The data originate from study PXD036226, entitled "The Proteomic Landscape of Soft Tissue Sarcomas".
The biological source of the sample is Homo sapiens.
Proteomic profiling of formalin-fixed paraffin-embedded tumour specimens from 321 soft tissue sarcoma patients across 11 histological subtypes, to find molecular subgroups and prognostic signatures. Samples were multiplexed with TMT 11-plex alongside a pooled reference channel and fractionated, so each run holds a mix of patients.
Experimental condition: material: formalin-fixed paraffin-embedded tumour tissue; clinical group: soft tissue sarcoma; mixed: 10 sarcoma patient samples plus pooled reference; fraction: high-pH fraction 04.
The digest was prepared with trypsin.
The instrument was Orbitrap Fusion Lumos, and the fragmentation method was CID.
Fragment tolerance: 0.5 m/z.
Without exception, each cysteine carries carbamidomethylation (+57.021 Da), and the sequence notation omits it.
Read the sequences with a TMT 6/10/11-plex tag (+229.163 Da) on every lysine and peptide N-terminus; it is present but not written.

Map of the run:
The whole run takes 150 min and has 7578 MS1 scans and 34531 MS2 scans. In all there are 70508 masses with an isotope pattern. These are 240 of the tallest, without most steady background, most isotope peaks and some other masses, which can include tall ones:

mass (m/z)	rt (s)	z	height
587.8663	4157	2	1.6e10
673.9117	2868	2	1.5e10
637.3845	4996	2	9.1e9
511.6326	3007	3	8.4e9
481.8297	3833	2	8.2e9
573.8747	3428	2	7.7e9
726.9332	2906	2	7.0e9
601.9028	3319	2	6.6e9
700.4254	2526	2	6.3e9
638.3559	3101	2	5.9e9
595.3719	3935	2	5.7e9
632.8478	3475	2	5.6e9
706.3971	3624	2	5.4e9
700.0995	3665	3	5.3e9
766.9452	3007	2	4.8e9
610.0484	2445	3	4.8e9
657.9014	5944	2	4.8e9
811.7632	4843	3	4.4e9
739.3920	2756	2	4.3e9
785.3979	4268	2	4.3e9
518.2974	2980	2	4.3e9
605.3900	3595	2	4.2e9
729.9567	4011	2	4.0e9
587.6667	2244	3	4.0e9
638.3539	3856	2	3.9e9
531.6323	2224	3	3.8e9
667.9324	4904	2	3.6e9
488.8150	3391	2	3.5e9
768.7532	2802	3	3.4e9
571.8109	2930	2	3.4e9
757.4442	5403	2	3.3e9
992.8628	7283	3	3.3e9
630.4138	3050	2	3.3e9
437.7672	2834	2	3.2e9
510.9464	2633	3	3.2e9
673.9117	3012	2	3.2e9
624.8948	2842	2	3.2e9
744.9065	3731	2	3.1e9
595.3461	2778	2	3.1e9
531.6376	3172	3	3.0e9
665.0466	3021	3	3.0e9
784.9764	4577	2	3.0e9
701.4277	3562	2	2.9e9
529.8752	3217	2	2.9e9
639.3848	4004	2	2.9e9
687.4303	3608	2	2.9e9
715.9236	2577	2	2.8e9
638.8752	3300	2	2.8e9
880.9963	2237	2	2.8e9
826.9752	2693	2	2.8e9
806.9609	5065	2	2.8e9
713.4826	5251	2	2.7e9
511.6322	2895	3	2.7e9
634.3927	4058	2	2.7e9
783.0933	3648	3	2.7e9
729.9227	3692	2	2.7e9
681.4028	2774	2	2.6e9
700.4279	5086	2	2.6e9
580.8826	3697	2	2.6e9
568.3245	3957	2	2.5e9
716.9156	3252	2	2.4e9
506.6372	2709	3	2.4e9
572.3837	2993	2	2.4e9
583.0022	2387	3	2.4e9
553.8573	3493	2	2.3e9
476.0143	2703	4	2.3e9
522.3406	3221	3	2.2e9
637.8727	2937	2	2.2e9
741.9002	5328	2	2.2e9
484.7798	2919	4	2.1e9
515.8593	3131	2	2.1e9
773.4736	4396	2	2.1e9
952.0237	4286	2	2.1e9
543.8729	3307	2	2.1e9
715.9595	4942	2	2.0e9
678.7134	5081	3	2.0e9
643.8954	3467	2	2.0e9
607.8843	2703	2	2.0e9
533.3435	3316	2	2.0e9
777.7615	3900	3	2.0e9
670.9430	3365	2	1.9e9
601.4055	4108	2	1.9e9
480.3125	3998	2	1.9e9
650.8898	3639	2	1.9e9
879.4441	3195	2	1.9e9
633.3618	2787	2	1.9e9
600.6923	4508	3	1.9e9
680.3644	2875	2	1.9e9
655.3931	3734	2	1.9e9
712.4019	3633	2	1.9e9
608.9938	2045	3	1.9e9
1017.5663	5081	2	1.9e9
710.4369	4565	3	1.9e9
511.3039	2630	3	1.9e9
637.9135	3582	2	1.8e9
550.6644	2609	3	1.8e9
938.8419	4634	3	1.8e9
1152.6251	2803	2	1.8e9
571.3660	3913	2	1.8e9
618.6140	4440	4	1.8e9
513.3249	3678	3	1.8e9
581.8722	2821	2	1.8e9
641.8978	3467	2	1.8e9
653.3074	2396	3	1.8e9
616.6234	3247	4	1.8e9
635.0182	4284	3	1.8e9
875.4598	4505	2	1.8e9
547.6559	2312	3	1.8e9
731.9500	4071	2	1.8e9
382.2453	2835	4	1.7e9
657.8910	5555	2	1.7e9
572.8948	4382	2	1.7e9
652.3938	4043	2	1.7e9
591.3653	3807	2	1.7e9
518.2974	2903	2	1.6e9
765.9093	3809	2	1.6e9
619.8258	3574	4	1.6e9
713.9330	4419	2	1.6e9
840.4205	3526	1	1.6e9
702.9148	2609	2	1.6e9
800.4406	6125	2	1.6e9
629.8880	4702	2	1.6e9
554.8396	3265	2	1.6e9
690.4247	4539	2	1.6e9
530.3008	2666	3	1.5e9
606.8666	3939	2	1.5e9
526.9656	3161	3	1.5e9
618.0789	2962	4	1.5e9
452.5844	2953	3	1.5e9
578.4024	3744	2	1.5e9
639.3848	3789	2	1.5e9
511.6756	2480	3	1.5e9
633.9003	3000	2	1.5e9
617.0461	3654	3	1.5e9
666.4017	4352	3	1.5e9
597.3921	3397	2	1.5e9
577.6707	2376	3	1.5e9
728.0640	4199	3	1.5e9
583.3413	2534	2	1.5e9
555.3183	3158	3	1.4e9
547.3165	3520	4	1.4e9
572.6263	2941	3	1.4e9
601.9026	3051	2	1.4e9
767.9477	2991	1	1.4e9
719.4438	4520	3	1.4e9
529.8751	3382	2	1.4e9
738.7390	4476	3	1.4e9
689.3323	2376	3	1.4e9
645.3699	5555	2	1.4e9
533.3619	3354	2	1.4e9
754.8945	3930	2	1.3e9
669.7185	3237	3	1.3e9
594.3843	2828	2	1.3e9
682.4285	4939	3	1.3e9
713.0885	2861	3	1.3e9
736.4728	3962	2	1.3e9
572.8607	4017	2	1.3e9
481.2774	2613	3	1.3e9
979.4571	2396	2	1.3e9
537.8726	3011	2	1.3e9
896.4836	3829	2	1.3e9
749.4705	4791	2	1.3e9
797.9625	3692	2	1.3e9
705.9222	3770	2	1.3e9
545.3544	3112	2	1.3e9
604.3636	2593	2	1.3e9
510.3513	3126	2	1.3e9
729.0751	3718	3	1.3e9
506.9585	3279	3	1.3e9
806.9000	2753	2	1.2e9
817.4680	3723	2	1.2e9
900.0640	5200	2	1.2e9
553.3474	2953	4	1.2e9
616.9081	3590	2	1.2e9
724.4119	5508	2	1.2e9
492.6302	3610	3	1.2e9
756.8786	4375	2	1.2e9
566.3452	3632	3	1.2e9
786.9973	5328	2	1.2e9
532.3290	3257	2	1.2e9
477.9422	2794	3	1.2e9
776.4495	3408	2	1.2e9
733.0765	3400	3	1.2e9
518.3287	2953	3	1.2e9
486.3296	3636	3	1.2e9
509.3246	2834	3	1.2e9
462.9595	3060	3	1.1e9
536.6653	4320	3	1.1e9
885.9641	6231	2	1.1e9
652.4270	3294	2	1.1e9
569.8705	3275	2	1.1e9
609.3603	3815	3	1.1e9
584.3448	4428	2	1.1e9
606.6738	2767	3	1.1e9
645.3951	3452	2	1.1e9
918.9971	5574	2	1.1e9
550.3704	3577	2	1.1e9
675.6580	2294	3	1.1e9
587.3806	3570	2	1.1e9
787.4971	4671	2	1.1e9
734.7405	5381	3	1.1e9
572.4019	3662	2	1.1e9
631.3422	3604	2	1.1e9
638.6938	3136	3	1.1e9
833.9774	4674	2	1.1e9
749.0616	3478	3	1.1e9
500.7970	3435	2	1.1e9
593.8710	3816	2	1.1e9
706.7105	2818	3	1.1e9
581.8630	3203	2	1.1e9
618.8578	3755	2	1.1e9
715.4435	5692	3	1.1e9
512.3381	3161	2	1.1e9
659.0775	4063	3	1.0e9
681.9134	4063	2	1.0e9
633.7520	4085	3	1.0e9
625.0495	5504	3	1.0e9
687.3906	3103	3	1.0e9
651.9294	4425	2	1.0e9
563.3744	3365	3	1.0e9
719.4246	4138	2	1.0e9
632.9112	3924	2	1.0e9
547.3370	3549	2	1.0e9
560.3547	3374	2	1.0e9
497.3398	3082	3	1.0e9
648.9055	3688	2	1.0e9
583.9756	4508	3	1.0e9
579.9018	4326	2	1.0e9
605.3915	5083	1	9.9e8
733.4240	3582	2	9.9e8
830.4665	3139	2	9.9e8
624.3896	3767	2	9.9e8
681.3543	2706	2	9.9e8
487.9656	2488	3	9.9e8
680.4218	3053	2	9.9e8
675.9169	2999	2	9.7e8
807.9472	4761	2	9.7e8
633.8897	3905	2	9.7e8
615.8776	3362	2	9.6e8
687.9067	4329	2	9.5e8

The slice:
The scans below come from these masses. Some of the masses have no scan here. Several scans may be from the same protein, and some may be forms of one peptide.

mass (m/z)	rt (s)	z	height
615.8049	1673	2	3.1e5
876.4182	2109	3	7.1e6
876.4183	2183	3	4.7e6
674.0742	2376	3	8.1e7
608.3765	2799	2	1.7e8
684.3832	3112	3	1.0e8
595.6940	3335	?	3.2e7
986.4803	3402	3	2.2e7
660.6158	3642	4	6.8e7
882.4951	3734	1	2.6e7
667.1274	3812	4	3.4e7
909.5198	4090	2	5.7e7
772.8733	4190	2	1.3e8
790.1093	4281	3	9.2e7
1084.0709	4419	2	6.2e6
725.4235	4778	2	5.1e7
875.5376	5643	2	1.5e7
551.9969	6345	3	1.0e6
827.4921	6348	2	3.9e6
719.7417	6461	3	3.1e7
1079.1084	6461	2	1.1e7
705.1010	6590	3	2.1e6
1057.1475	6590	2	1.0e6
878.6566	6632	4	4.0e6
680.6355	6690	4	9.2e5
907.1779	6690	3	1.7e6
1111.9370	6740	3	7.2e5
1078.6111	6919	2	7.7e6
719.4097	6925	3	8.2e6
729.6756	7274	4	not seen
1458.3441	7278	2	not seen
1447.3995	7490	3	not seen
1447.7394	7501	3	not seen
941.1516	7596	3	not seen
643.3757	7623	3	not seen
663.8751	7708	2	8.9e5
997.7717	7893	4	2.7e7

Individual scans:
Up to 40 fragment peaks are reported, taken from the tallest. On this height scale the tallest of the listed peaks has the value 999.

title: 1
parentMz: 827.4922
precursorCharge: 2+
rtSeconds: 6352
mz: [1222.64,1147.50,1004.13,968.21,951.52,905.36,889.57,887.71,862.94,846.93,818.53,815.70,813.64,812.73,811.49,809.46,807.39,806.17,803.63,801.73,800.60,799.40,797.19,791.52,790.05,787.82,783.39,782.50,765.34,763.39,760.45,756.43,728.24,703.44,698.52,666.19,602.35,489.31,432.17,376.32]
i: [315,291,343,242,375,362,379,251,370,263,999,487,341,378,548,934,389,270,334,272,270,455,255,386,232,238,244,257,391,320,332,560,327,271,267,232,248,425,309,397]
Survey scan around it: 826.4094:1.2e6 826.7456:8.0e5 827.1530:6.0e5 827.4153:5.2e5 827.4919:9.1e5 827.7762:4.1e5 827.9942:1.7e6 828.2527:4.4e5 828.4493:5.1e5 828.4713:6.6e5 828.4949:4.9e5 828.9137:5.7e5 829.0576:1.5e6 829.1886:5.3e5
Peak labels: 376.32 y1 +K; 489.31 y2 +L; 602.35 y3 +I; 703.44 y4 +T; 889.57 y5 +W; 1222.64 y8 +FSV; 432.17 b2 +SD; 666.19 b4 +FS; 765.34 b5 +V; 951.52 b6 +W; 1147.50 b8-18; 818.53 precursor-18^2+
Top candidate: SDFSVWTILK (0.99)

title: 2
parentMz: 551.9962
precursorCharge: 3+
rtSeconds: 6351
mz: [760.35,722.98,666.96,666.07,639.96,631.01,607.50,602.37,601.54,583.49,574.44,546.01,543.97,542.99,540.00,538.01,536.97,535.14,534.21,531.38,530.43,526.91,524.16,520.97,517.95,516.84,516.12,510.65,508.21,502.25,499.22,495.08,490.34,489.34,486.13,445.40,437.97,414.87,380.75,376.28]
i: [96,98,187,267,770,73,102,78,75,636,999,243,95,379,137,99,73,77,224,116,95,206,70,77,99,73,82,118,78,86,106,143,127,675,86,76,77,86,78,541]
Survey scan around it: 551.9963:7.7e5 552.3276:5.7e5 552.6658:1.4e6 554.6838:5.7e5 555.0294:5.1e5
Same neutral mass as scan 1, at another charge and at about the same time. The peaks in common include that scan's y1, y2 and y3.
Peak labels: 376.28 y1 +K; 489.34 y2 +L; 602.37 y3 +I; 445.40 y5^2+ +WT; 495.08 y6^2+ +V; 526.91 b7^2+; 583.49 b8^2+ +I; 639.96 b9^2+ +L; 517.95 b7-18^2+; 574.44 b8-18^2+; 631.01 b9-18^2+; 546.01 precursor-18^3+; 490.34 y2 13C
Top candidate: SDFSVWTILK (0.99)

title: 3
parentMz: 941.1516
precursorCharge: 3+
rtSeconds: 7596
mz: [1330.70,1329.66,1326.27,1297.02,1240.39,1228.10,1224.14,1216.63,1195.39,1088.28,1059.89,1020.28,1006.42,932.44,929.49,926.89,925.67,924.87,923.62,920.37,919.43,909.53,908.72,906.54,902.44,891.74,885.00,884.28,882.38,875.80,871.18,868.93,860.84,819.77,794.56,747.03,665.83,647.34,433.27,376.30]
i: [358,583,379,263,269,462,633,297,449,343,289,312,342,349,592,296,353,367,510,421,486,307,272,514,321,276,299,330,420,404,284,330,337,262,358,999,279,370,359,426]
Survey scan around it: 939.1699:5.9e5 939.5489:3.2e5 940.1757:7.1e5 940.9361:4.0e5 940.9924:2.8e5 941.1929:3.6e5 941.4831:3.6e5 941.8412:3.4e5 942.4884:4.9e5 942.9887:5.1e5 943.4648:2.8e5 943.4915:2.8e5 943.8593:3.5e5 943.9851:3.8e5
Peak labels: 376.30 y1 +K; 433.27 y2 +G; 647.34 y4 +DV; 794.56 y5 +F; 747.03 y11^2+; 860.84 y13^2+ +NN; 1240.39 y19^2+; 1329.66 b9; 1088.28 b16^2+; 1195.39 b18^2+ +DV; 908.72 y14-18^2+; 1330.70 b9 13C
Top candidate: IPDWCSLNNPPLEMMFDVGK (0.90)

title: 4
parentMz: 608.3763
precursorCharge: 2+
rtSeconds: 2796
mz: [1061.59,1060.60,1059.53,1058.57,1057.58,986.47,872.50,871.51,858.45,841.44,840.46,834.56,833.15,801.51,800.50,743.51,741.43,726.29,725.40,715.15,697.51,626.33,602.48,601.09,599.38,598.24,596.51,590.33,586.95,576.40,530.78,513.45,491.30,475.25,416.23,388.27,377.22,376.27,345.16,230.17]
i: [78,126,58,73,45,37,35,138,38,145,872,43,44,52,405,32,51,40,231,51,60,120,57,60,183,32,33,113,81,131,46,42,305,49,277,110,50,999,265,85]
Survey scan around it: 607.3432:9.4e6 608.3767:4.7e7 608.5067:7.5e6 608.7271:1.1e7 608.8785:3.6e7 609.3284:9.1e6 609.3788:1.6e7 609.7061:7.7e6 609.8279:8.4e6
Peak labels: 376.27 y1 +K; 491.30 y2 +N(+0.98); 590.33 y3 +V; 800.50 y5 +PI; 871.51 y6 +A; 345.16 b1 +D; 416.23 b2 +A; 626.33 b4 +PI; 725.40 b5 +V; 840.46 b6 +N(+0.98); 388.27 a2; 697.51 a5; 599.38 precursor-18^2+; 377.22 y1 13C; 726.29 b5 13C; 801.51 y5 13C; 841.44 b6 13C; 872.50 y6 13C
Top candidate: DAPIVN(+0.98)K (0.99)

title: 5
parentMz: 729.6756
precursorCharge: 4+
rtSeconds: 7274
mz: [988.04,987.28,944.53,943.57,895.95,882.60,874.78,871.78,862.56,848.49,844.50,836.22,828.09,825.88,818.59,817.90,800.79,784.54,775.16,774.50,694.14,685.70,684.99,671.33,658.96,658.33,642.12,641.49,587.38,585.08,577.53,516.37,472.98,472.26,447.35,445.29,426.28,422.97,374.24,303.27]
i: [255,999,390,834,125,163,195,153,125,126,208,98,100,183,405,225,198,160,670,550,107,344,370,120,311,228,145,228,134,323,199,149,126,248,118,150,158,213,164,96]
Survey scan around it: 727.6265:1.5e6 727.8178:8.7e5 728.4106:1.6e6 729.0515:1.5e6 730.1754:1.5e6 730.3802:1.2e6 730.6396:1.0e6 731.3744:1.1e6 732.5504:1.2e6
Peak labels: 303.27 y3 +AGR; 374.24 y4 +A; 445.29 y5 +A; 516.37 y6 +A; 587.38 y7 +A; 658.33 y8 +A; 577.53 y14^2+; 774.50 y18^2+; 817.90 y19^2+ +S; 874.78 y20^2+ +L; 987.28 y23^2+ +PGA; 844.50 b6; 943.57 b7 +V; 585.08 b10^2+ +PGA; 684.99 b12^2+ +LS; 472.26 b7^2+ or y12^2+; 944.53 b7 13C
Top candidate: ETSLLAVPGALSPLAIPNAAAAAAAAAAGR (0.99)

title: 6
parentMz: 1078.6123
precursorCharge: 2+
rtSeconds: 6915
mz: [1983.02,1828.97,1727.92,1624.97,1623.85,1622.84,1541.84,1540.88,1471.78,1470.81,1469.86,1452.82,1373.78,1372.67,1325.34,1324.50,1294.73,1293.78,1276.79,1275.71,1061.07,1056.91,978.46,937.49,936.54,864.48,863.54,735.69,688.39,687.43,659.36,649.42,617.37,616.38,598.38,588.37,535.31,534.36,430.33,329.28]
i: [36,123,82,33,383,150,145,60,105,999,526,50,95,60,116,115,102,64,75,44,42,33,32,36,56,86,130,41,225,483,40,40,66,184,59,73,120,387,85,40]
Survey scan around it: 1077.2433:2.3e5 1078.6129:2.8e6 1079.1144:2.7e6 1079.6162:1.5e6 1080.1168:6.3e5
Peak labels: 534.36 y4; 649.42 y5 +N(+0.98); 1372.67 y12; 1469.86 y13 +P; 735.69 y13^2+; 1540.88 y14 +A; 329.28 b1 +V; 430.33 b2 +T; 616.38 b3 +W; 687.43 b4 +A; 1293.78 b10; 1622.84 b13 +LTN(+0.98); 1452.82 y13-17; 598.38 b3-18; 1276.79 b10-17; 588.37 a3; 659.36 a4; 863.54 y7 or b6-18; 535.31 y4 13C; 617.37 b3 13C; 688.39 b4 13C
Top candidate: VTWAPPPSIDLTN(+0.98)FLVR (0.99)

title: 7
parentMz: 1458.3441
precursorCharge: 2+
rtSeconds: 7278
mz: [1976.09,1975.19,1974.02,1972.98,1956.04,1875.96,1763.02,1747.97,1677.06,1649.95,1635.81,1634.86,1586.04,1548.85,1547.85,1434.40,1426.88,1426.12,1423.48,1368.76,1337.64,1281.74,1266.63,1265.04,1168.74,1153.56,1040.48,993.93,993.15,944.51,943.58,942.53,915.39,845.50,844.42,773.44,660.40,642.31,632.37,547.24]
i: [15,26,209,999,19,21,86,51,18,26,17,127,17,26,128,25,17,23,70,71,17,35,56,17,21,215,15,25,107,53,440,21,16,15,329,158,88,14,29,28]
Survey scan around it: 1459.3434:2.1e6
Peak labels: 942.53 y12; 1153.56 y14 +PN; 1266.63 y15 +I; 1547.85 y18 +PLA; 1634.86 y19 +S; 1747.97 y20 +L; 1875.96 y22 +GA; 1972.98 y23 +P; 547.24 b3 +ETS; 660.40 b4 +L; 773.44 b5 +L; 844.42 b6 +A; 943.58 b7 +V; 1168.74 b10 +PGA; 1281.74 b11 +L; 1368.76 b12 +S; 1649.95 b15 +PLA; 1763.02 b16 +I; 642.31 b4-18; 632.37 a4; 845.50 b6 13C; 944.51 b7 13C; 1548.85 y18 13C; 1635.81 y19 13C
Top candidate: ETSLLAVPGALSPLAIPNAAAAAAAAAAGR (0.90)

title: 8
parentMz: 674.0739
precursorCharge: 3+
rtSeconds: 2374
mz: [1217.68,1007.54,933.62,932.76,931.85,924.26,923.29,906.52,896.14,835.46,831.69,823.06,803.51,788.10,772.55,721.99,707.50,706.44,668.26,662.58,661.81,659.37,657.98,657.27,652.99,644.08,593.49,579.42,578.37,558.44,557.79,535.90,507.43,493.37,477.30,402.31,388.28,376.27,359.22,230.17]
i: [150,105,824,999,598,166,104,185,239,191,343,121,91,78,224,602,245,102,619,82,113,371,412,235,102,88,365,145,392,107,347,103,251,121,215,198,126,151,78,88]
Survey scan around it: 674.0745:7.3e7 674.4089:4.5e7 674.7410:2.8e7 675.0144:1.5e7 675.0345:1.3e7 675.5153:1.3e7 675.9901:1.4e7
Peak labels: 376.27 y1 +K; 477.30 y2 +T; 578.37 y3 +T; 706.44 y4 +Q; 835.46 y5 +Q(+0.98); 906.52 y6 +A; 1007.54 y7 +T; 1217.68 y9 +PL; 788.10 y10^2+ +K; 831.69 y11^2+ +S; 359.22 b1 +E; 803.51 b3 +SK; 402.31 b3^2+; 507.43 b5^2+ +PL; 557.79 b6^2+ +T; 593.49 b7^2+ +A; 657.98 b8^2+ +Q(+0.98); 721.99 b9^2+ +Q; 772.55 b10^2+ +T; 823.06 b11^2+ +T; 668.26 precursor-18^3+; 579.42 y3 13C
Top candidate: ESKPLTAQ(+0.98)QTTK (0.50); ESKPLTAQQ(+0.98)TTK (0.45)
Same sequence; the site is what is uncertain.

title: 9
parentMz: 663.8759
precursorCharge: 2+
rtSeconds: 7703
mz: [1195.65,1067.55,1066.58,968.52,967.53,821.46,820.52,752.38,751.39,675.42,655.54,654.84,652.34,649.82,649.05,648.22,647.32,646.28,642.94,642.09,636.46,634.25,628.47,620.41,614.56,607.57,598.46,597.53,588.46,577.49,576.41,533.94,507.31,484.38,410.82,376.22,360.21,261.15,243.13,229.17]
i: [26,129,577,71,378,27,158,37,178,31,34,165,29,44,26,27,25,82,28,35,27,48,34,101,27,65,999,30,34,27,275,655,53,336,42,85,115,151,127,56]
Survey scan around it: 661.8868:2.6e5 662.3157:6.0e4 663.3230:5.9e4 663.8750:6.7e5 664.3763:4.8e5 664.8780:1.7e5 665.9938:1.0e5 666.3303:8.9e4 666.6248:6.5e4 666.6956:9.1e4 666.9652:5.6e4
Peak labels: 261.15 y2 +EL; 360.21 y3 +V; 507.31 y4 +F; 751.39 y6 +PF; 576.41 b3 +AFQ; 820.52 b5 +PF; 967.53 b6 +F; 1066.58 b7 +V; 1195.65 b8 +E; 243.13 y2-18; 636.46 y5-18; 654.84 precursor-18^2+; 577.49 b3 13C; 752.38 y6 13C; 821.46 b5 13C; 968.52 b6 13C; 1067.55 b7 13C
Top candidate: AFQPFFVEL (0.99)

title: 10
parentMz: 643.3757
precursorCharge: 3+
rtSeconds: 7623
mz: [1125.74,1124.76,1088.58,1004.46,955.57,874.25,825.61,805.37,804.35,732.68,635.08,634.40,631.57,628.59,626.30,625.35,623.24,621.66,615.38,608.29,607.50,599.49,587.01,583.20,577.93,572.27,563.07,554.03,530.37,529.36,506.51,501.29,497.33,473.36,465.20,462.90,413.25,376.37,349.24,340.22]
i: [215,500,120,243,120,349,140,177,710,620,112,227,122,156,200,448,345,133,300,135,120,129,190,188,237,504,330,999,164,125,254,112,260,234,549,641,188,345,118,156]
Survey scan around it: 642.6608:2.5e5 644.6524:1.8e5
Peak labels: 465.20 y4; 804.35 y7 +PEL; 1004.46 y9 +SL; 349.24 b4^2+; 825.61 b5 +Q; 413.25 b5^2+; 462.90 b6^2+ +V; 506.51 b7^2+ +S; 1124.76 b8 +L; 563.07 b8^2+; 732.68 b11^2+ +PEL; 874.25 b14^2+ +PGE; 497.33 b7-18^2+; 554.03 b8-18^2+; 805.37 y7 13C; 1125.74 b8 13C
Top candidate: LLLQQVSLPELPGEY (0.90)

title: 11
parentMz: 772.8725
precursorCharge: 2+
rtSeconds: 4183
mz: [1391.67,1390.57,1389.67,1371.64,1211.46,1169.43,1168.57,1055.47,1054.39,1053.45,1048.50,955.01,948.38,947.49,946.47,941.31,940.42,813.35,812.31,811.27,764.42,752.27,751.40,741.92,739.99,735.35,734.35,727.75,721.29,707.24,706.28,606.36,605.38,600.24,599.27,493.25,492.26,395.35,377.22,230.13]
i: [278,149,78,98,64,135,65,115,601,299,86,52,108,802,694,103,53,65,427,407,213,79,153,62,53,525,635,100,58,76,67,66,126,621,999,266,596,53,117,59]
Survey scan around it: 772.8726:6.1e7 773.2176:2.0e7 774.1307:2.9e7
Peak labels: 599.27 y4; 811.27 y6 +PD; 940.42 y7 +E; 1053.45 y8 +L; 1168.57 y9 +D; 377.22 b1 +F; 492.26 b2 +D; 605.38 b3 +L; 734.35 b4 +E; 946.47 b6 +PD; 706.28 a4; 493.25 b2 13C; 606.36 b3 13C
Top candidate: FDLEPDTYCR (0.99)

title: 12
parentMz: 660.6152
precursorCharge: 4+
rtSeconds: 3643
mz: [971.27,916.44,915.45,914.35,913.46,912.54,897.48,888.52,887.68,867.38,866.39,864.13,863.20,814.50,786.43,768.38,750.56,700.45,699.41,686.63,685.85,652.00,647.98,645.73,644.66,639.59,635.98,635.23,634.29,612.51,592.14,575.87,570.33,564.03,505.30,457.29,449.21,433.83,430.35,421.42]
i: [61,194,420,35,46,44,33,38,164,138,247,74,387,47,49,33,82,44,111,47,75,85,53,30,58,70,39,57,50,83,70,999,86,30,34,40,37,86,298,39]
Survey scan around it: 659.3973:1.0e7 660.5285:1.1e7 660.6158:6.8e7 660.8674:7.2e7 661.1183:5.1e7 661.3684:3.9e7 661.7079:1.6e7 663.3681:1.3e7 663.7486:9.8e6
Peak labels: 866.39 y8; 433.83 y8^2+; 612.51 y9^2+ +K; 685.85 y10^2+ +F; 750.56 y11^2+ +E; 814.50 y12^2+ +Q; 863.20 y13^2+ +P; 575.87 y13^3+; 457.29 b2 +IN; 570.33 b3 +L; 699.41 b4 +E; 786.43 b5 +S; 915.45 b6 +E; 887.68 b11^2+; 768.38 b5-18; 897.48 b6-18; 700.45 b4 13C; 867.38 y8 13C; 916.44 b6 13C
Top candidate: INLESEPQEFKPIGTAHN(+0.98)R (0.90)

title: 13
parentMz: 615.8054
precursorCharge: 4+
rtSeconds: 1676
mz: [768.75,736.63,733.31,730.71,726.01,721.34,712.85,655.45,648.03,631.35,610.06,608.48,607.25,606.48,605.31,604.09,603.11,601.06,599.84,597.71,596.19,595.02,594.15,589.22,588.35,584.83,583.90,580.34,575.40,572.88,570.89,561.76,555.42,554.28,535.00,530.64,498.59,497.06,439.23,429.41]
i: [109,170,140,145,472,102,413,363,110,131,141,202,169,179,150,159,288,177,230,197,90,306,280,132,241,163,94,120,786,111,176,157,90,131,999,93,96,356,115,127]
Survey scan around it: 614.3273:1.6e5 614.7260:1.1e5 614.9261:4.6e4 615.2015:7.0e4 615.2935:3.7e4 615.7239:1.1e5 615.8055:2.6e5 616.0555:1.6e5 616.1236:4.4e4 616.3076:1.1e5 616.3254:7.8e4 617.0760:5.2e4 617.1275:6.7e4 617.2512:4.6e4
Peak labels: none made
Top candidate: none found

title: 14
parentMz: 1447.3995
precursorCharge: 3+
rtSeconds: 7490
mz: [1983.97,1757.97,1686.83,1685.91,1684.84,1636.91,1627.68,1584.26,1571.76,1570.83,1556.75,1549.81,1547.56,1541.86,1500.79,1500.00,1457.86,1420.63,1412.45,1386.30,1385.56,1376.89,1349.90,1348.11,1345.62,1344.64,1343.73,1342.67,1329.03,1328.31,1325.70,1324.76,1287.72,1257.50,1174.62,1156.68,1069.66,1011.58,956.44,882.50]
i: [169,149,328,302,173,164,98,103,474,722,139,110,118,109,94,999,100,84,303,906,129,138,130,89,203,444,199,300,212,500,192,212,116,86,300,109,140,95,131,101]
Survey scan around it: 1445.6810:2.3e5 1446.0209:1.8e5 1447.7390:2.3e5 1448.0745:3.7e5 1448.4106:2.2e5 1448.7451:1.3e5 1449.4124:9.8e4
Peak labels: 882.50 y5; 1011.58 y6 +E; 1174.62 y7 +Y; 1287.72 y8 +L; 1344.64 y9 +G; 1457.86 y10 +L; 1556.75 y11 +V; 1684.84 y13 +GA; 1328.31 y23^2+; 1385.56 y24^2+ +D; 1500.00 y26^2+ +EV; 956.44 b6; 1069.66 b7 +L; 1156.68 b8 +S; 1342.67 b10 +SV; 1570.83 b12 +EV; 1685.91 b13 +D; 1329.03 b23^2+; 1324.76 b10-18; 1348.11 b24-18^2+; 1343.73 b10 13C; 1345.62 y9 13C; 1571.76 b12 13C; 1686.83 b13 13C
Top candidate: QIQDLELSSVEVDPCGDAQAAAEGAVLGLYEYDDLK (0.90)

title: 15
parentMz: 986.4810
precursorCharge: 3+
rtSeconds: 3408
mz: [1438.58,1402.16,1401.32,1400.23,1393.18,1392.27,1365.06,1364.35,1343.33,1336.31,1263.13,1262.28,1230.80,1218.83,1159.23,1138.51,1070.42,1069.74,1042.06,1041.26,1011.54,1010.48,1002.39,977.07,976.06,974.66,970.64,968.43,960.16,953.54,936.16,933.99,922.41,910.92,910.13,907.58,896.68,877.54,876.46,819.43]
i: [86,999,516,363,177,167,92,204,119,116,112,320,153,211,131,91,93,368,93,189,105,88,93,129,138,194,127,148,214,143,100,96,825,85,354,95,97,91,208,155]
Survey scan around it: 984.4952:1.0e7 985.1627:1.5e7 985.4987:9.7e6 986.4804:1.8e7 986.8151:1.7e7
Peak labels: 910.13 y7; 819.43 y14^2+; 974.66 y18^2+; 1010.48 b8; 1218.83 b22^2+; 1262.28 b23^2+ +S; 1392.27 b25^2+ +EM; 896.68 b16^2+ or y16^2+
Top candidate: VVSHSSSPVGGPEGERQGAICDSEMR (0.90)

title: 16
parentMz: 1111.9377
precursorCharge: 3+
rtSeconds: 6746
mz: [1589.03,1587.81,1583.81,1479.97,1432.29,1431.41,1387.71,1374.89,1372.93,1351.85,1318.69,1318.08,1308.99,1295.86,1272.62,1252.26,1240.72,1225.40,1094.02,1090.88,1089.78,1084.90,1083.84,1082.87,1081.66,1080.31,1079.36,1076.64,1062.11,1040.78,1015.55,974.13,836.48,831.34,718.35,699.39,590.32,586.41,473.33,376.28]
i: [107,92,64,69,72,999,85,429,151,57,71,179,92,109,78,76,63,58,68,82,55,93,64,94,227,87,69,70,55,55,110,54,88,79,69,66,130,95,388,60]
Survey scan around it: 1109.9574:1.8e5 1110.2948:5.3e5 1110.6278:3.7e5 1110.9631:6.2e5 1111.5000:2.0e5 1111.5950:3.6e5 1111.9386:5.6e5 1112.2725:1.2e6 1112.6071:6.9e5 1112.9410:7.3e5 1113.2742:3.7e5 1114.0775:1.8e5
Peak labels: 376.28 y1 +K; 473.33 y2 +P; 586.41 y3 +L; 699.39 y4 +L; 836.48 y5 +H; 1240.72 y8 +EFQ; 1583.81 y11 +TLE; 1252.26 y20^2+; 1308.99 y21^2+ +I; 1372.93 y23^2+ +GA; 590.32 b4; 718.35 b6 +GA; 831.34 b7 +I; 1015.55 b9 +AL; 1272.62 b12 +TGV; 1387.71 b13 +D; 1587.81 b15 +EA; 1318.08 b23^2+; 1374.89 b24^2+ +L; 1431.41 b25^2+ +L; 1479.97 b26^2+ +P; 1351.85 y9-18
Top candidate: SGTDGAIALTGVDEAYTLEEFQHLLPK (0.99)

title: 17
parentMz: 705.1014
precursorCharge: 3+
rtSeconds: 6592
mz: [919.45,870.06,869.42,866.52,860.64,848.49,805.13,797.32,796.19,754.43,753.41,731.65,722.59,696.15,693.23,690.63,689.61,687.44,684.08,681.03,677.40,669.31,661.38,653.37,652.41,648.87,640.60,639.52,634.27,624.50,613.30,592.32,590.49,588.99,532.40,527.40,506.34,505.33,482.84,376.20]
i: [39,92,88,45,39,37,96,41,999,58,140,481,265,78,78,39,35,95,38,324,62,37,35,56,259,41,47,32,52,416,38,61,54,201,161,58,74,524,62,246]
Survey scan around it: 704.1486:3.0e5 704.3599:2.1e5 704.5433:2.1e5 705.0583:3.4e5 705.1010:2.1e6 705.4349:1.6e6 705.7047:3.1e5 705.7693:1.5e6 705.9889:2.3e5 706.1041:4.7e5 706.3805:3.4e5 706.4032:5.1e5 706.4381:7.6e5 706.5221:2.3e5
Peak labels: 376.20 y1 +K; 505.33 y2 +E; 652.41 y3 +F; 753.41 y4 +T; 866.52 y5 +L; 639.52 y9^2+; 527.40 b3 +IIA; 482.84 b7^2+; 532.40 b8^2+ +V; 588.99 b9^2+ +I; 681.03 b11^2+ +AL; 731.65 b12^2+ +T; 805.13 b13^2+ +F; 869.42 b14^2+ +E; 848.49 y5-18; 722.59 b12-18^2+; 796.19 b13-18^2+; 624.50 b10^2+ or b4; 506.34 y2 13C; 653.37 y3 13C; 754.43 y4 13C
Top candidate: IIAPPDQVIALTFEK (0.99)

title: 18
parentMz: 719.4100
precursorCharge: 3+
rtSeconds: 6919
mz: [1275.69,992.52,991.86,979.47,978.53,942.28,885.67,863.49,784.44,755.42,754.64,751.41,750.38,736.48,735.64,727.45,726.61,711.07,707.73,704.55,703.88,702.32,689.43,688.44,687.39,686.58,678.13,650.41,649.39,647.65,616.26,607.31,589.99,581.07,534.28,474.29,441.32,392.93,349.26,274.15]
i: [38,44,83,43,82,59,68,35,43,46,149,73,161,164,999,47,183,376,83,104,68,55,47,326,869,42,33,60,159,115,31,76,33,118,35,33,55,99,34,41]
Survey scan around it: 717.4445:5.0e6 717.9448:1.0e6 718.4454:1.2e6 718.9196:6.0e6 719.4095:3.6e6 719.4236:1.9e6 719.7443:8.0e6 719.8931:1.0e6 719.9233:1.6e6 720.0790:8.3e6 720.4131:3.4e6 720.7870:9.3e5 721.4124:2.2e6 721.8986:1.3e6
The same neutral mass as scan 6, at another charge and at about the same time. Recurring here: that scan's b3, b4, y4, y5 and y13^2+.
Peak labels: 274.15 y2 +VR; 534.28 y4 +FL; 649.39 y5 +N(+0.98); 750.38 y6 +T; 735.64 y13^2+; 616.26 b3 +VTW; 687.39 b4 +A; 784.44 b5 +P; 392.93 b5^2+; 647.65 b10^2+; 703.88 b11^2+ +L; 754.64 b12^2+ +T; 885.67 b14^2+ +N(+0.98)F; 942.28 b15^2+ +L; 991.86 b16^2+ +V; 726.61 y13-18^2+; 581.07 b9-18^2+ or y10-18^2+; 978.53 y8 or b7; 650.41 y5 13C; 688.44 b4 13C; 751.41 y6 13C
Top candidate: VTWAPPPSIDLTN(+0.98)FLVR (0.98)

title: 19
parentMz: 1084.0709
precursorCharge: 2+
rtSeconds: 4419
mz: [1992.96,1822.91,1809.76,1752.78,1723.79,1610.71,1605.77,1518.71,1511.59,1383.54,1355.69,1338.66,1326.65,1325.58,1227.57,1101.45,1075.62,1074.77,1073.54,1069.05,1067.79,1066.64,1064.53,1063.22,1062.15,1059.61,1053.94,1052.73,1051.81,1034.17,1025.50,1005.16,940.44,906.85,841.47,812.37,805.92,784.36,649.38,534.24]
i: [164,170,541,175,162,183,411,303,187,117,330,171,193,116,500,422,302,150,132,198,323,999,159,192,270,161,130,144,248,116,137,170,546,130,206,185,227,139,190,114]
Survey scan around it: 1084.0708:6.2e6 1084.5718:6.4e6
Peak labels: 841.47 y8; 1227.57 y11 +CPQ(+0.98); 1355.69 y12 +Q; 1518.71 y13 +Y; 1605.77 y14 +S; 1752.78 y15 +F; 1809.76 y16 +G; 649.38 b4; 812.37 b5 +Y; 940.44 b6 +Q; 1326.65 b9 +CPQ(+0.98); 1383.54 b10 +G; 1511.59 b11 +Q; 1610.71 b12 +V; 1723.79 b13 +I; 1822.91 b14 +V; 1992.96 b16 +AV; 1338.66 y12-17; 534.24 a3 or y10^2+; 784.36 a5 or y7
Top candidate: QGFSYQCPQ(+0.98)GQVIVAVR (0.90); QGFSYQ(+0.98)CPQGQVIVAVR (0.05)
Same sequence; the site is what is uncertain.

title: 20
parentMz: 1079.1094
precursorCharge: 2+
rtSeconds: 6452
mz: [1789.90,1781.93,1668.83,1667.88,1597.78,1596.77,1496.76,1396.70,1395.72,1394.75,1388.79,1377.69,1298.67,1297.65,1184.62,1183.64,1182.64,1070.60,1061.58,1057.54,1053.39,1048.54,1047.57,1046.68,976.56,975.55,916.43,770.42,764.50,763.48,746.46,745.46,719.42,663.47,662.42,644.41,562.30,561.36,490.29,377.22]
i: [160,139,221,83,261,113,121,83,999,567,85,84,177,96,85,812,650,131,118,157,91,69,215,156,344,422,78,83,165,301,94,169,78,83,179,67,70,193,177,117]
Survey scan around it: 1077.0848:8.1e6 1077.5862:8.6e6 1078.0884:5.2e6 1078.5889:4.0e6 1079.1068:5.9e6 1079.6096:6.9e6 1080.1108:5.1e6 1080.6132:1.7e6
Peak labels: 770.42 y6; 1182.64 y10; 1297.65 y11 +N(+0.98); 1394.75 y12 +P; 1596.77 y14 +TT; 1667.88 y15 +A; 377.22 b1 +F; 490.29 b2 +L; 561.36 b3 +A; 662.42 b4 +T; 763.48 b5 +T; 975.55 b7 +PN(+0.98); 1377.69 y12-17; 644.41 b4-18; 745.46 b5-18; 562.30 b3 13C; 663.47 b4 13C; 746.46 b5-18 13C; 764.50 b5 13C
Top candidate: FLATTPN(+0.98)SLLVSWQPPR (0.95)

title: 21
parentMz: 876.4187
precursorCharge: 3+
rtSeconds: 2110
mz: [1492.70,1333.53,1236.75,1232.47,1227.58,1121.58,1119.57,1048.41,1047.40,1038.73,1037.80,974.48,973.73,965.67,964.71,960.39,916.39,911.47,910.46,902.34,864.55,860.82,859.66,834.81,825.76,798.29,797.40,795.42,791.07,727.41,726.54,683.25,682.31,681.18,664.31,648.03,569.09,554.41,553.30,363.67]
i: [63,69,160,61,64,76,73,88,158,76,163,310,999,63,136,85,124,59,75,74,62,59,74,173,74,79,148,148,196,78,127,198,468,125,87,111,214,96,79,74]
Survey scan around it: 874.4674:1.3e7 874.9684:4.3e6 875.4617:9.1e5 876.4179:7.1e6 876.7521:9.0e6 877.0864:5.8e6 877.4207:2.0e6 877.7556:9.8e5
Peak labels: 553.30 y4; 682.31 y5 +Q(+0.98); 797.40 y6 +N(+0.98); 960.39 y7 +Y; 1047.40 y8 +S; 1232.47 y10 +GQ; 1333.53 y11 +T; 859.66 y15^2+; 1121.58 y21^2+; 726.54 b5; 363.67 b5^2+; 910.46 b7 +PS; 569.09 b9^2+ +PE; 648.03 b11^2+ +GT; 791.07 b14^2+ +TGQ; 834.81 b15^2+ +S; 916.39 b16^2+ +Y; 973.73 b17^2+ +N(+0.98); 1037.80 b18^2+ +Q(+0.98); 664.31 y5-18; 964.71 b17-18^2+; 795.42 a6; 683.25 y5 13C; 727.41 b5 13C; 798.29 y6 13C; 1048.41 y8 13C
Top candidate: RPGGEPSPEGTTGQSYN(+0.98)Q(+0.98)YSQR (0.85); RPGGEPSPEGTTGQSYN(+0.98)QYSQ(+0.98)R (0.15)
Same sequence; the site is what is uncertain.

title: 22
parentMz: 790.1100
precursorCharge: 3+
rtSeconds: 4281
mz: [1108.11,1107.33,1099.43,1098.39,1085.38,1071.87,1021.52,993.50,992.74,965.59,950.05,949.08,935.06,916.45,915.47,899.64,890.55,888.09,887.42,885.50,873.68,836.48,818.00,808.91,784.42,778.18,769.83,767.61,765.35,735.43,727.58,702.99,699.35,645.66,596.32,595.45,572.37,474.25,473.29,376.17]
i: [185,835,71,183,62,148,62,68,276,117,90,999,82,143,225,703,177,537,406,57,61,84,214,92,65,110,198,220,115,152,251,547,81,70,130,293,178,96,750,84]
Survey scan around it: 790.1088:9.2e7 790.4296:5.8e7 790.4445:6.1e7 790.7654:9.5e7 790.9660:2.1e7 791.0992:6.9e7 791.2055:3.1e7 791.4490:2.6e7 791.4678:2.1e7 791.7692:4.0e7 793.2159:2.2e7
Against scan 12, the neutral mass is about 271.12 Da lighter. Recurring here: scan 12's b4, b6 and b11^2+. Moved by the same mass, divided by the ion's charge: that scan's y8 to 595.45 (y6 here), y13^2+ to 727.58 (y11^2+ here).
Peak labels: 595.45 y6; 727.58 y11^2+; 899.64 y14^2+ +ESE; 699.35 b4; 915.47 b6 +SE; 887.42 b11^2+; 992.74 b13^2+ +PI; 1021.52 b14^2+ +G; 1071.87 b15^2+ +T; 1107.33 b16^2+ +A; 1098.39 b16-18^2+; 784.42 precursor-18^3+; 596.32 y6 13C; 916.45 b6 13C
Top candidate: INLESEPQEFKPIGTAH (0.99)

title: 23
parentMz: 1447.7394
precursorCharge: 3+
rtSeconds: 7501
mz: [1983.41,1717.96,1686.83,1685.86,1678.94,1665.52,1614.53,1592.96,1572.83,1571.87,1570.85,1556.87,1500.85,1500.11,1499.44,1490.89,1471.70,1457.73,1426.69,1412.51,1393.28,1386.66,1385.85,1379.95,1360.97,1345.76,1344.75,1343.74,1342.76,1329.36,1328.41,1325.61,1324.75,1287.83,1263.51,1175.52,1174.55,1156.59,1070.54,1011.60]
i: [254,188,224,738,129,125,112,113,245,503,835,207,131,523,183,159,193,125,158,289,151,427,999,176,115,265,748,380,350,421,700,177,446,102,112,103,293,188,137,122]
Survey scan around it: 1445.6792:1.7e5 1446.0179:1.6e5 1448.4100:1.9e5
Peak labels: 1011.60 y6; 1174.55 y7 +Y; 1344.75 y9 +GL; 1457.73 y10 +L; 1556.87 y11 +V; 1328.41 y23^2+; 1385.85 y24^2+ +D; 1500.11 y26^2+ +EV; 1592.96 y28^2+ +SV; 1156.59 b8; 1342.76 b10 +SV; 1471.70 b11 +E; 1570.85 b12 +V; 1685.86 b13 +D; 1665.52 b30^2+; 1490.89 y26-18^2+; 1324.75 b10-18; 1426.69 y25-17^2+ or y25-18^2+; 1175.52 y7 13C; 1325.61 b10-18 13C; 1345.76 y9 13C; 1571.87 b12 13C; 1686.83 b13 13C
Top candidate: QIQDLELSSVEVDPCGDAQAAAEGAVLGLYEYDDLK selected as M+1 (0.75); Q(+0.98)IQDLELSSVEVDPCGDAQAAAEGAVLGLYEYDDLK (0.05)
A deamidated peptide is hard to tell from a heavier isotope of the unmodified one.

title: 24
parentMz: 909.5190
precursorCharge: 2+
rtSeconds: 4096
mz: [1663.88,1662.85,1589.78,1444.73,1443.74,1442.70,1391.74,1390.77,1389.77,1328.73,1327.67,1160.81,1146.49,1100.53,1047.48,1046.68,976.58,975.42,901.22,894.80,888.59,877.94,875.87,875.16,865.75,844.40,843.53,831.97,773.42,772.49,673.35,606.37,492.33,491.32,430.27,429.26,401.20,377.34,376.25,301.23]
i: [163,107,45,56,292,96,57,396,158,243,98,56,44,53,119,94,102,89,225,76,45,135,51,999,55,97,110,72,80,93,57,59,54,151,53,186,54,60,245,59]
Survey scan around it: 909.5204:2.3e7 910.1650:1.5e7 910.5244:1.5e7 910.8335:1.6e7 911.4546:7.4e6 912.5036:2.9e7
Peak labels: 376.25 y1 +K; 491.32 y2 +D; 606.37 y3 +D; 975.42 y7; 1046.68 y8 +A; 1389.77 y11 +PFV; 301.23 b1 +A; 429.26 b2 +Q; 673.35 b4 +PF; 772.49 b5 +V; 843.53 b6 +A; 1327.67 b11; 1442.70 b12 +D; 401.20 a2; 377.34 y1 13C; 430.27 b2 13C; 492.33 y2 13C
Top candidate: AQPFVAAANIDDK (0.99)

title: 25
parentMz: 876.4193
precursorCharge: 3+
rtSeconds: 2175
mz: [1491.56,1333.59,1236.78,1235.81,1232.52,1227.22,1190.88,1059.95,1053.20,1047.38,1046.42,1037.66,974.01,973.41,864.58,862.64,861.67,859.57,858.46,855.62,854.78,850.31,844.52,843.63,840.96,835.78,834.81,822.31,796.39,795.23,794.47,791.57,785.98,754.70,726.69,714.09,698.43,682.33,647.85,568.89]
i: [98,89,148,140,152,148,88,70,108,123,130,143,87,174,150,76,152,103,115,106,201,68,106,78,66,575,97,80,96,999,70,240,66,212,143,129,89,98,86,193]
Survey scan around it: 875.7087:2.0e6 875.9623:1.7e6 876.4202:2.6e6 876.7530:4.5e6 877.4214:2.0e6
Same precursor as scan 21. A modification may sit on another residue here, which would move the fragments between the two sites. The peaks in common include that scan's b11^2+, b14^2+, b15^2+, b17^2+, b18^2+, y5, y10 and y11.
Peak labels: 682.33 y5; 796.39 y6 +N; 1046.42 y8 +SY; 1232.52 y10 +GQ(+0.98); 1333.59 y11 +T; 1491.56 y13 +GT; 568.89 b9^2+; 647.85 b11^2+ +GT; 791.57 b14^2+ +TGQ(+0.98); 834.81 b15^2+ +S; 973.41 b17^2+ +YN; 1037.66 b18^2+ +Q; 1227.22 b21^2+ +YSQ(+0.98); 850.31 y15-18^2+; 698.43 b12^2+ or a5
Top candidate: RPGGEPSPEGTTGQ(+0.98)SYNQYSQ(+0.98)R (0.55); RPGGEPSPEGTTGQ(+0.98)SYNQ(+0.98)YSQR (0.30); RPGGEPSPEGTTGQ(+0.98)SYN(+0.98)QYSQR (0.05)
Same sequence; the site is what is uncertain.

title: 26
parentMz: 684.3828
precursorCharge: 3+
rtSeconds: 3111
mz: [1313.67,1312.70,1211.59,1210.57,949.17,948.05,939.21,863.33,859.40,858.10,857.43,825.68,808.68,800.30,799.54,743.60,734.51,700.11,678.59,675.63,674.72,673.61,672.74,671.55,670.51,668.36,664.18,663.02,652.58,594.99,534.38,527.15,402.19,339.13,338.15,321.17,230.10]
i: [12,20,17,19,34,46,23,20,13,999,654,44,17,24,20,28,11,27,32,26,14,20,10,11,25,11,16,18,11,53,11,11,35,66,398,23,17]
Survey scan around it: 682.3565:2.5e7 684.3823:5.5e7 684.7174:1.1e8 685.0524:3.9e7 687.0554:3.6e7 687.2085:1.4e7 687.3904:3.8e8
Peak labels: 338.15 y2 +YR; 825.68 y13^2+; 402.19 b2 +GD; 594.99 b8^2+; 700.11 b10^2+ +PI; 743.60 b11^2+ +S; 800.30 b12^2+ +I; 857.43 b13^2+ +N(+0.98); 939.21 b14^2+ +Y; 321.17 y2-17; 678.59 precursor-18^3+
Top candidate: GDSPASSKPISIN(+0.98)YR (0.99)

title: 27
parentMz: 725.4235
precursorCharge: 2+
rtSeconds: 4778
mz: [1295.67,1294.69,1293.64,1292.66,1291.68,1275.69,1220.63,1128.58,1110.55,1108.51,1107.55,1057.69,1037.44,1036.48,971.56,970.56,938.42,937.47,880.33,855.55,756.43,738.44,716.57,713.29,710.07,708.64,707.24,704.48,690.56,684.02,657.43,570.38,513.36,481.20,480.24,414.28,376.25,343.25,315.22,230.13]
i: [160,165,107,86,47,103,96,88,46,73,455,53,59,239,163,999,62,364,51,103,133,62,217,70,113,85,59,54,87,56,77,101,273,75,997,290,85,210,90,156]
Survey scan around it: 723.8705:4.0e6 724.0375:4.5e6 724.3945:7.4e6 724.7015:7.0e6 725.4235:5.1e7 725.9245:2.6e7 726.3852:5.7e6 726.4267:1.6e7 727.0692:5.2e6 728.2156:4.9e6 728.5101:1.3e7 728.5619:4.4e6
Peak labels: 480.24 y4; 880.33 y8; 937.47 y9 +G; 1036.48 y10 +V; 1107.55 y11 +A; 343.25 b1 +L; 414.28 b2 +A; 513.36 b3 +V; 570.38 b4 +G; 657.43 b5 +S; 756.43 b6 +V; 855.55 b7 +V; 970.56 b8 +D; 1057.69 b9 +S; 1128.58 b10 +A; 1275.69 b11 +F; 376.25 y3-17; 738.44 b6-18; 1110.55 b10-18; 315.22 a1; 716.57 precursor-18^2+; 481.20 y4 13C; 938.42 y9 13C; 971.56 b8 13C; 1037.44 y10 13C; 1108.51 y11 13C
Top candidate: LAVGSVVDSAFR (0.99)

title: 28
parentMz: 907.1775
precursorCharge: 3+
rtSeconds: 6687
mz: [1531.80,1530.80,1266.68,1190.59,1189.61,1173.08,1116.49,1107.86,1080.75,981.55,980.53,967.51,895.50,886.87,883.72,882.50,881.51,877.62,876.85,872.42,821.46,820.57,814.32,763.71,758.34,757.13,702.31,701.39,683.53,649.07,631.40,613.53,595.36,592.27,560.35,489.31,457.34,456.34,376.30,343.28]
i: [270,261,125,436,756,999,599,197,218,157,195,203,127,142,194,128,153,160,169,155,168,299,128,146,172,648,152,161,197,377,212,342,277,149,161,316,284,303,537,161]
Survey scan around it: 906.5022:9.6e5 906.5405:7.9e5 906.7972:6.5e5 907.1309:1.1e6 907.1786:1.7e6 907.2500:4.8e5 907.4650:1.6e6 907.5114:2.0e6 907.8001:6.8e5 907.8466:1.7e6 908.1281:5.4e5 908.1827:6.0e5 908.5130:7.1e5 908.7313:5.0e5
Peak labels: 376.30 y1 +K; 489.31 y2 +I; 560.35 y3 +A; 631.40 y4 +A; 1189.61 y9; 595.36 y9^2+; 881.51 b6; 980.53 b7 +V; 649.07 b10^2+ +NMA; 1530.80 b12 +SF; 814.32 b13^2+ +P; 1116.49 b19^2+; 1173.08 b20^2+ +I; 967.51 y16-18^2+; 683.53 b11-18^2+; 757.13 b12-18^2+; 613.53 b9^2+ or y4-18; 1080.75 b18^2+ or y18-18^2+; 1190.59 y9 13C; 1531.80 b12 13C
Top candidate: SPQLILVNMASFPECTAAAIK (0.90)

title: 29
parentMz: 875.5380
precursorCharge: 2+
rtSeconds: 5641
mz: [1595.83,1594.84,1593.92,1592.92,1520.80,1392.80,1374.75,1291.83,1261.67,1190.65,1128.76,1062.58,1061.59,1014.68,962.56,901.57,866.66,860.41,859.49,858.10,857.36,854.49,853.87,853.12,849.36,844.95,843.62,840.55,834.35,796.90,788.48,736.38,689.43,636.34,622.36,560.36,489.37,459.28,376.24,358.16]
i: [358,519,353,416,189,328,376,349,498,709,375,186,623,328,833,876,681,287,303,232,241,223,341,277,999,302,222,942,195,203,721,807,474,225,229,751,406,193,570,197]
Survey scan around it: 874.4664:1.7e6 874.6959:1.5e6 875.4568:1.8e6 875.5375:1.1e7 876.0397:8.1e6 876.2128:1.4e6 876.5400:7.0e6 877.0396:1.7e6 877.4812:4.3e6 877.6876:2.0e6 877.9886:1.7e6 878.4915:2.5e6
Peak labels: none made
Top candidate: unknown

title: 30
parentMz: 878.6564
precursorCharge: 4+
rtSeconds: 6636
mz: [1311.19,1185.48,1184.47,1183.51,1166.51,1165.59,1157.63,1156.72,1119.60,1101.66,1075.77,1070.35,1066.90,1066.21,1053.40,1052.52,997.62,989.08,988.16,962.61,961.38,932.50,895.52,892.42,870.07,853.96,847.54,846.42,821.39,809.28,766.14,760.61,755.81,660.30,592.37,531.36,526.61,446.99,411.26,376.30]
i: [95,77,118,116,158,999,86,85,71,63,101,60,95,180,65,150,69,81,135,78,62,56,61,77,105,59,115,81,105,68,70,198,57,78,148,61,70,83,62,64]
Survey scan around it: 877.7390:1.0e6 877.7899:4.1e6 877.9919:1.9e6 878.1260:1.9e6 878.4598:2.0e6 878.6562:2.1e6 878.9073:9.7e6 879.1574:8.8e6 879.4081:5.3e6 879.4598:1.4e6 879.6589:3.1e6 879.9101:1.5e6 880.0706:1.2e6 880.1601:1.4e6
Peak labels: 531.36 y4; 660.30 y5 +E; 846.42 y6 +W; 760.61 y11^2+; 1066.21 y17^2+; 821.39 b4; 892.42 b5 +A; 446.99 b5^2+; 1052.52 b6 +C; 1183.51 b7 +M; 592.37 b7^2+; 847.54 b12^2+; 932.50 b14^2+ +LG; 988.16 b15-18^2+; 1053.40 b6 13C
Top candidate: QWNYACMPTPQSLGEPTECWWEEINR (0.90)

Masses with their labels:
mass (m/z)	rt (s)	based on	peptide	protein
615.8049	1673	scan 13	unlabelled	-
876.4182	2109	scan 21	RPGGEPSPEGTTGQSYN(+0.98)Q(+0.98)YSQR (site uncertain)	FN1
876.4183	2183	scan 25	RPGGEPSPEGTTGQ(+0.98)SYNQYSQ(+0.98)R (site uncertain)	FN1
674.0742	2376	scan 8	ESKPLTAQ(+0.98)QTTK (site uncertain)	FN1
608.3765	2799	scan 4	DAPIVN(+0.98)K	FN1
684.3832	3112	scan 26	GDSPASSKPISIN(+0.98)YR	FN1
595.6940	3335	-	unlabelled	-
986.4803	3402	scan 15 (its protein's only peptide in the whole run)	VVSHSSSPVGGPEGERQGAICDSEMR	GPRIN3 (rests on one peptide)
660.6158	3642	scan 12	INLESEPQEFKPIGTAHN(+0.98)R	PDLIM3 (or a close relative)
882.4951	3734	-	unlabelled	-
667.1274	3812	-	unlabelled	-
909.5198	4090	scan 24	AQPFVAAANIDDK	PDLIM3 (or a close relative)
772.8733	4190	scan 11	FDLEPDTYCR	PCOLCE
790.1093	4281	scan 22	INLESEPQEFKPIGTAH	PDLIM3 (or a close relative)
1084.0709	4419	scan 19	QGFSYQCPQ(+0.98)GQVIVAVR (site uncertain)	DPT
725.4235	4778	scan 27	LAVGSVVDSAFR	PODN
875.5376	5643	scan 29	unlabelled	-
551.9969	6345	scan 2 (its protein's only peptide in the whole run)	SDFSVWTILK	OSBPL2 (rests on one peptide)
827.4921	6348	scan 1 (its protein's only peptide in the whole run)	SDFSVWTILK	OSBPL2 (rests on one peptide)
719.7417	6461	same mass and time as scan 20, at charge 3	FLATTPN(+0.98)SLLVSWQPPR	FN1
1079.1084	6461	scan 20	FLATTPN(+0.98)SLLVSWQPPR	FN1
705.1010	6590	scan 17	IIAPPDQVIALTFEK	PCOLCE
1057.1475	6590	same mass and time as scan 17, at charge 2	IIAPPDQVIALTFEK	PCOLCE
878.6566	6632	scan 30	QWNYACMPTPQSLGEPTECWWEEINR	DPT
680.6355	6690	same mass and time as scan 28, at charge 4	SPQLILVNMASFPECTAAAIK	MRRF
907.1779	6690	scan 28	SPQLILVNMASFPECTAAAIK	MRRF
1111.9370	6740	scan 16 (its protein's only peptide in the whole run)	SGTDGAIALTGVDEAYTLEEFQHLLPK	XPNPEP3 (rests on one peptide)
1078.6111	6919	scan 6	VTWAPPPSIDLTN(+0.98)FLVR	FN1
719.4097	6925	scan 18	VTWAPPPSIDLTN(+0.98)FLVR	FN1
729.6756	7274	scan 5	ETSLLAVPGALSPLAIPNAAAAAAAAAAGR	PTBP2
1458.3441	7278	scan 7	ETSLLAVPGALSPLAIPNAAAAAAAAAAGR	PTBP2
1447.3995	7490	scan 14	QIQDLELSSVEVDPCGDAQAAAEGAVLGLYEYDDLK	LAP3
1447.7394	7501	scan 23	QIQDLELSSVEVDPCGDAQAAAEGAVLGLYEYDDLK selected as M+1 (uncertain)	LAP3, if the peptide is right
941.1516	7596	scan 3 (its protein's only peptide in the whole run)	IPDWCSLNNPPLEMMFDVGK	ACTR10 (rests on one peptide)
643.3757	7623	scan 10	LLLQQVSLPELPGEY	A2M
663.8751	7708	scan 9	AFQPFFVEL	A2M (or a close relative)
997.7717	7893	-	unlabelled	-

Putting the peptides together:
- Scans 4, 6, 8, 18, 20, 21, 25 and 26: 6 peptides of Fibronectin (FN1, P02751). These scans cover residues 985-996, 1163-1169, 1376-1392, 1616-1630, 2002-2018 and 2426-2447 of its 2477 residues.
- Scans 9 and 10: 2 peptides of Alpha-2-macroglobulin (A2M, P01023). These scans cover residues 788-796 and 1298-1312 of its 1474 residues. 1 of the peptides could also come from a close relative.
- Scans 11 and 17: 2 peptides of Procollagen C-endopeptidase enhancer 1 (PCOLCE, Q15113). These scans cover residues 190-214 of its 449 residues.
- Scans 12, 22 and 24: 3 peptides of Isoform 2 of PDZ and LIM domain protein 3 (PDLIM3, Q53GG5-2). These scans cover residues 103-121 and 123-135 of its 316 residues. Each could also come from a close relative.
- Scans 19 and 30: 2 peptides of Dermatopontin (DPT, Q07507). These scans cover residues 44-60 and 72-97 of its 201 residues.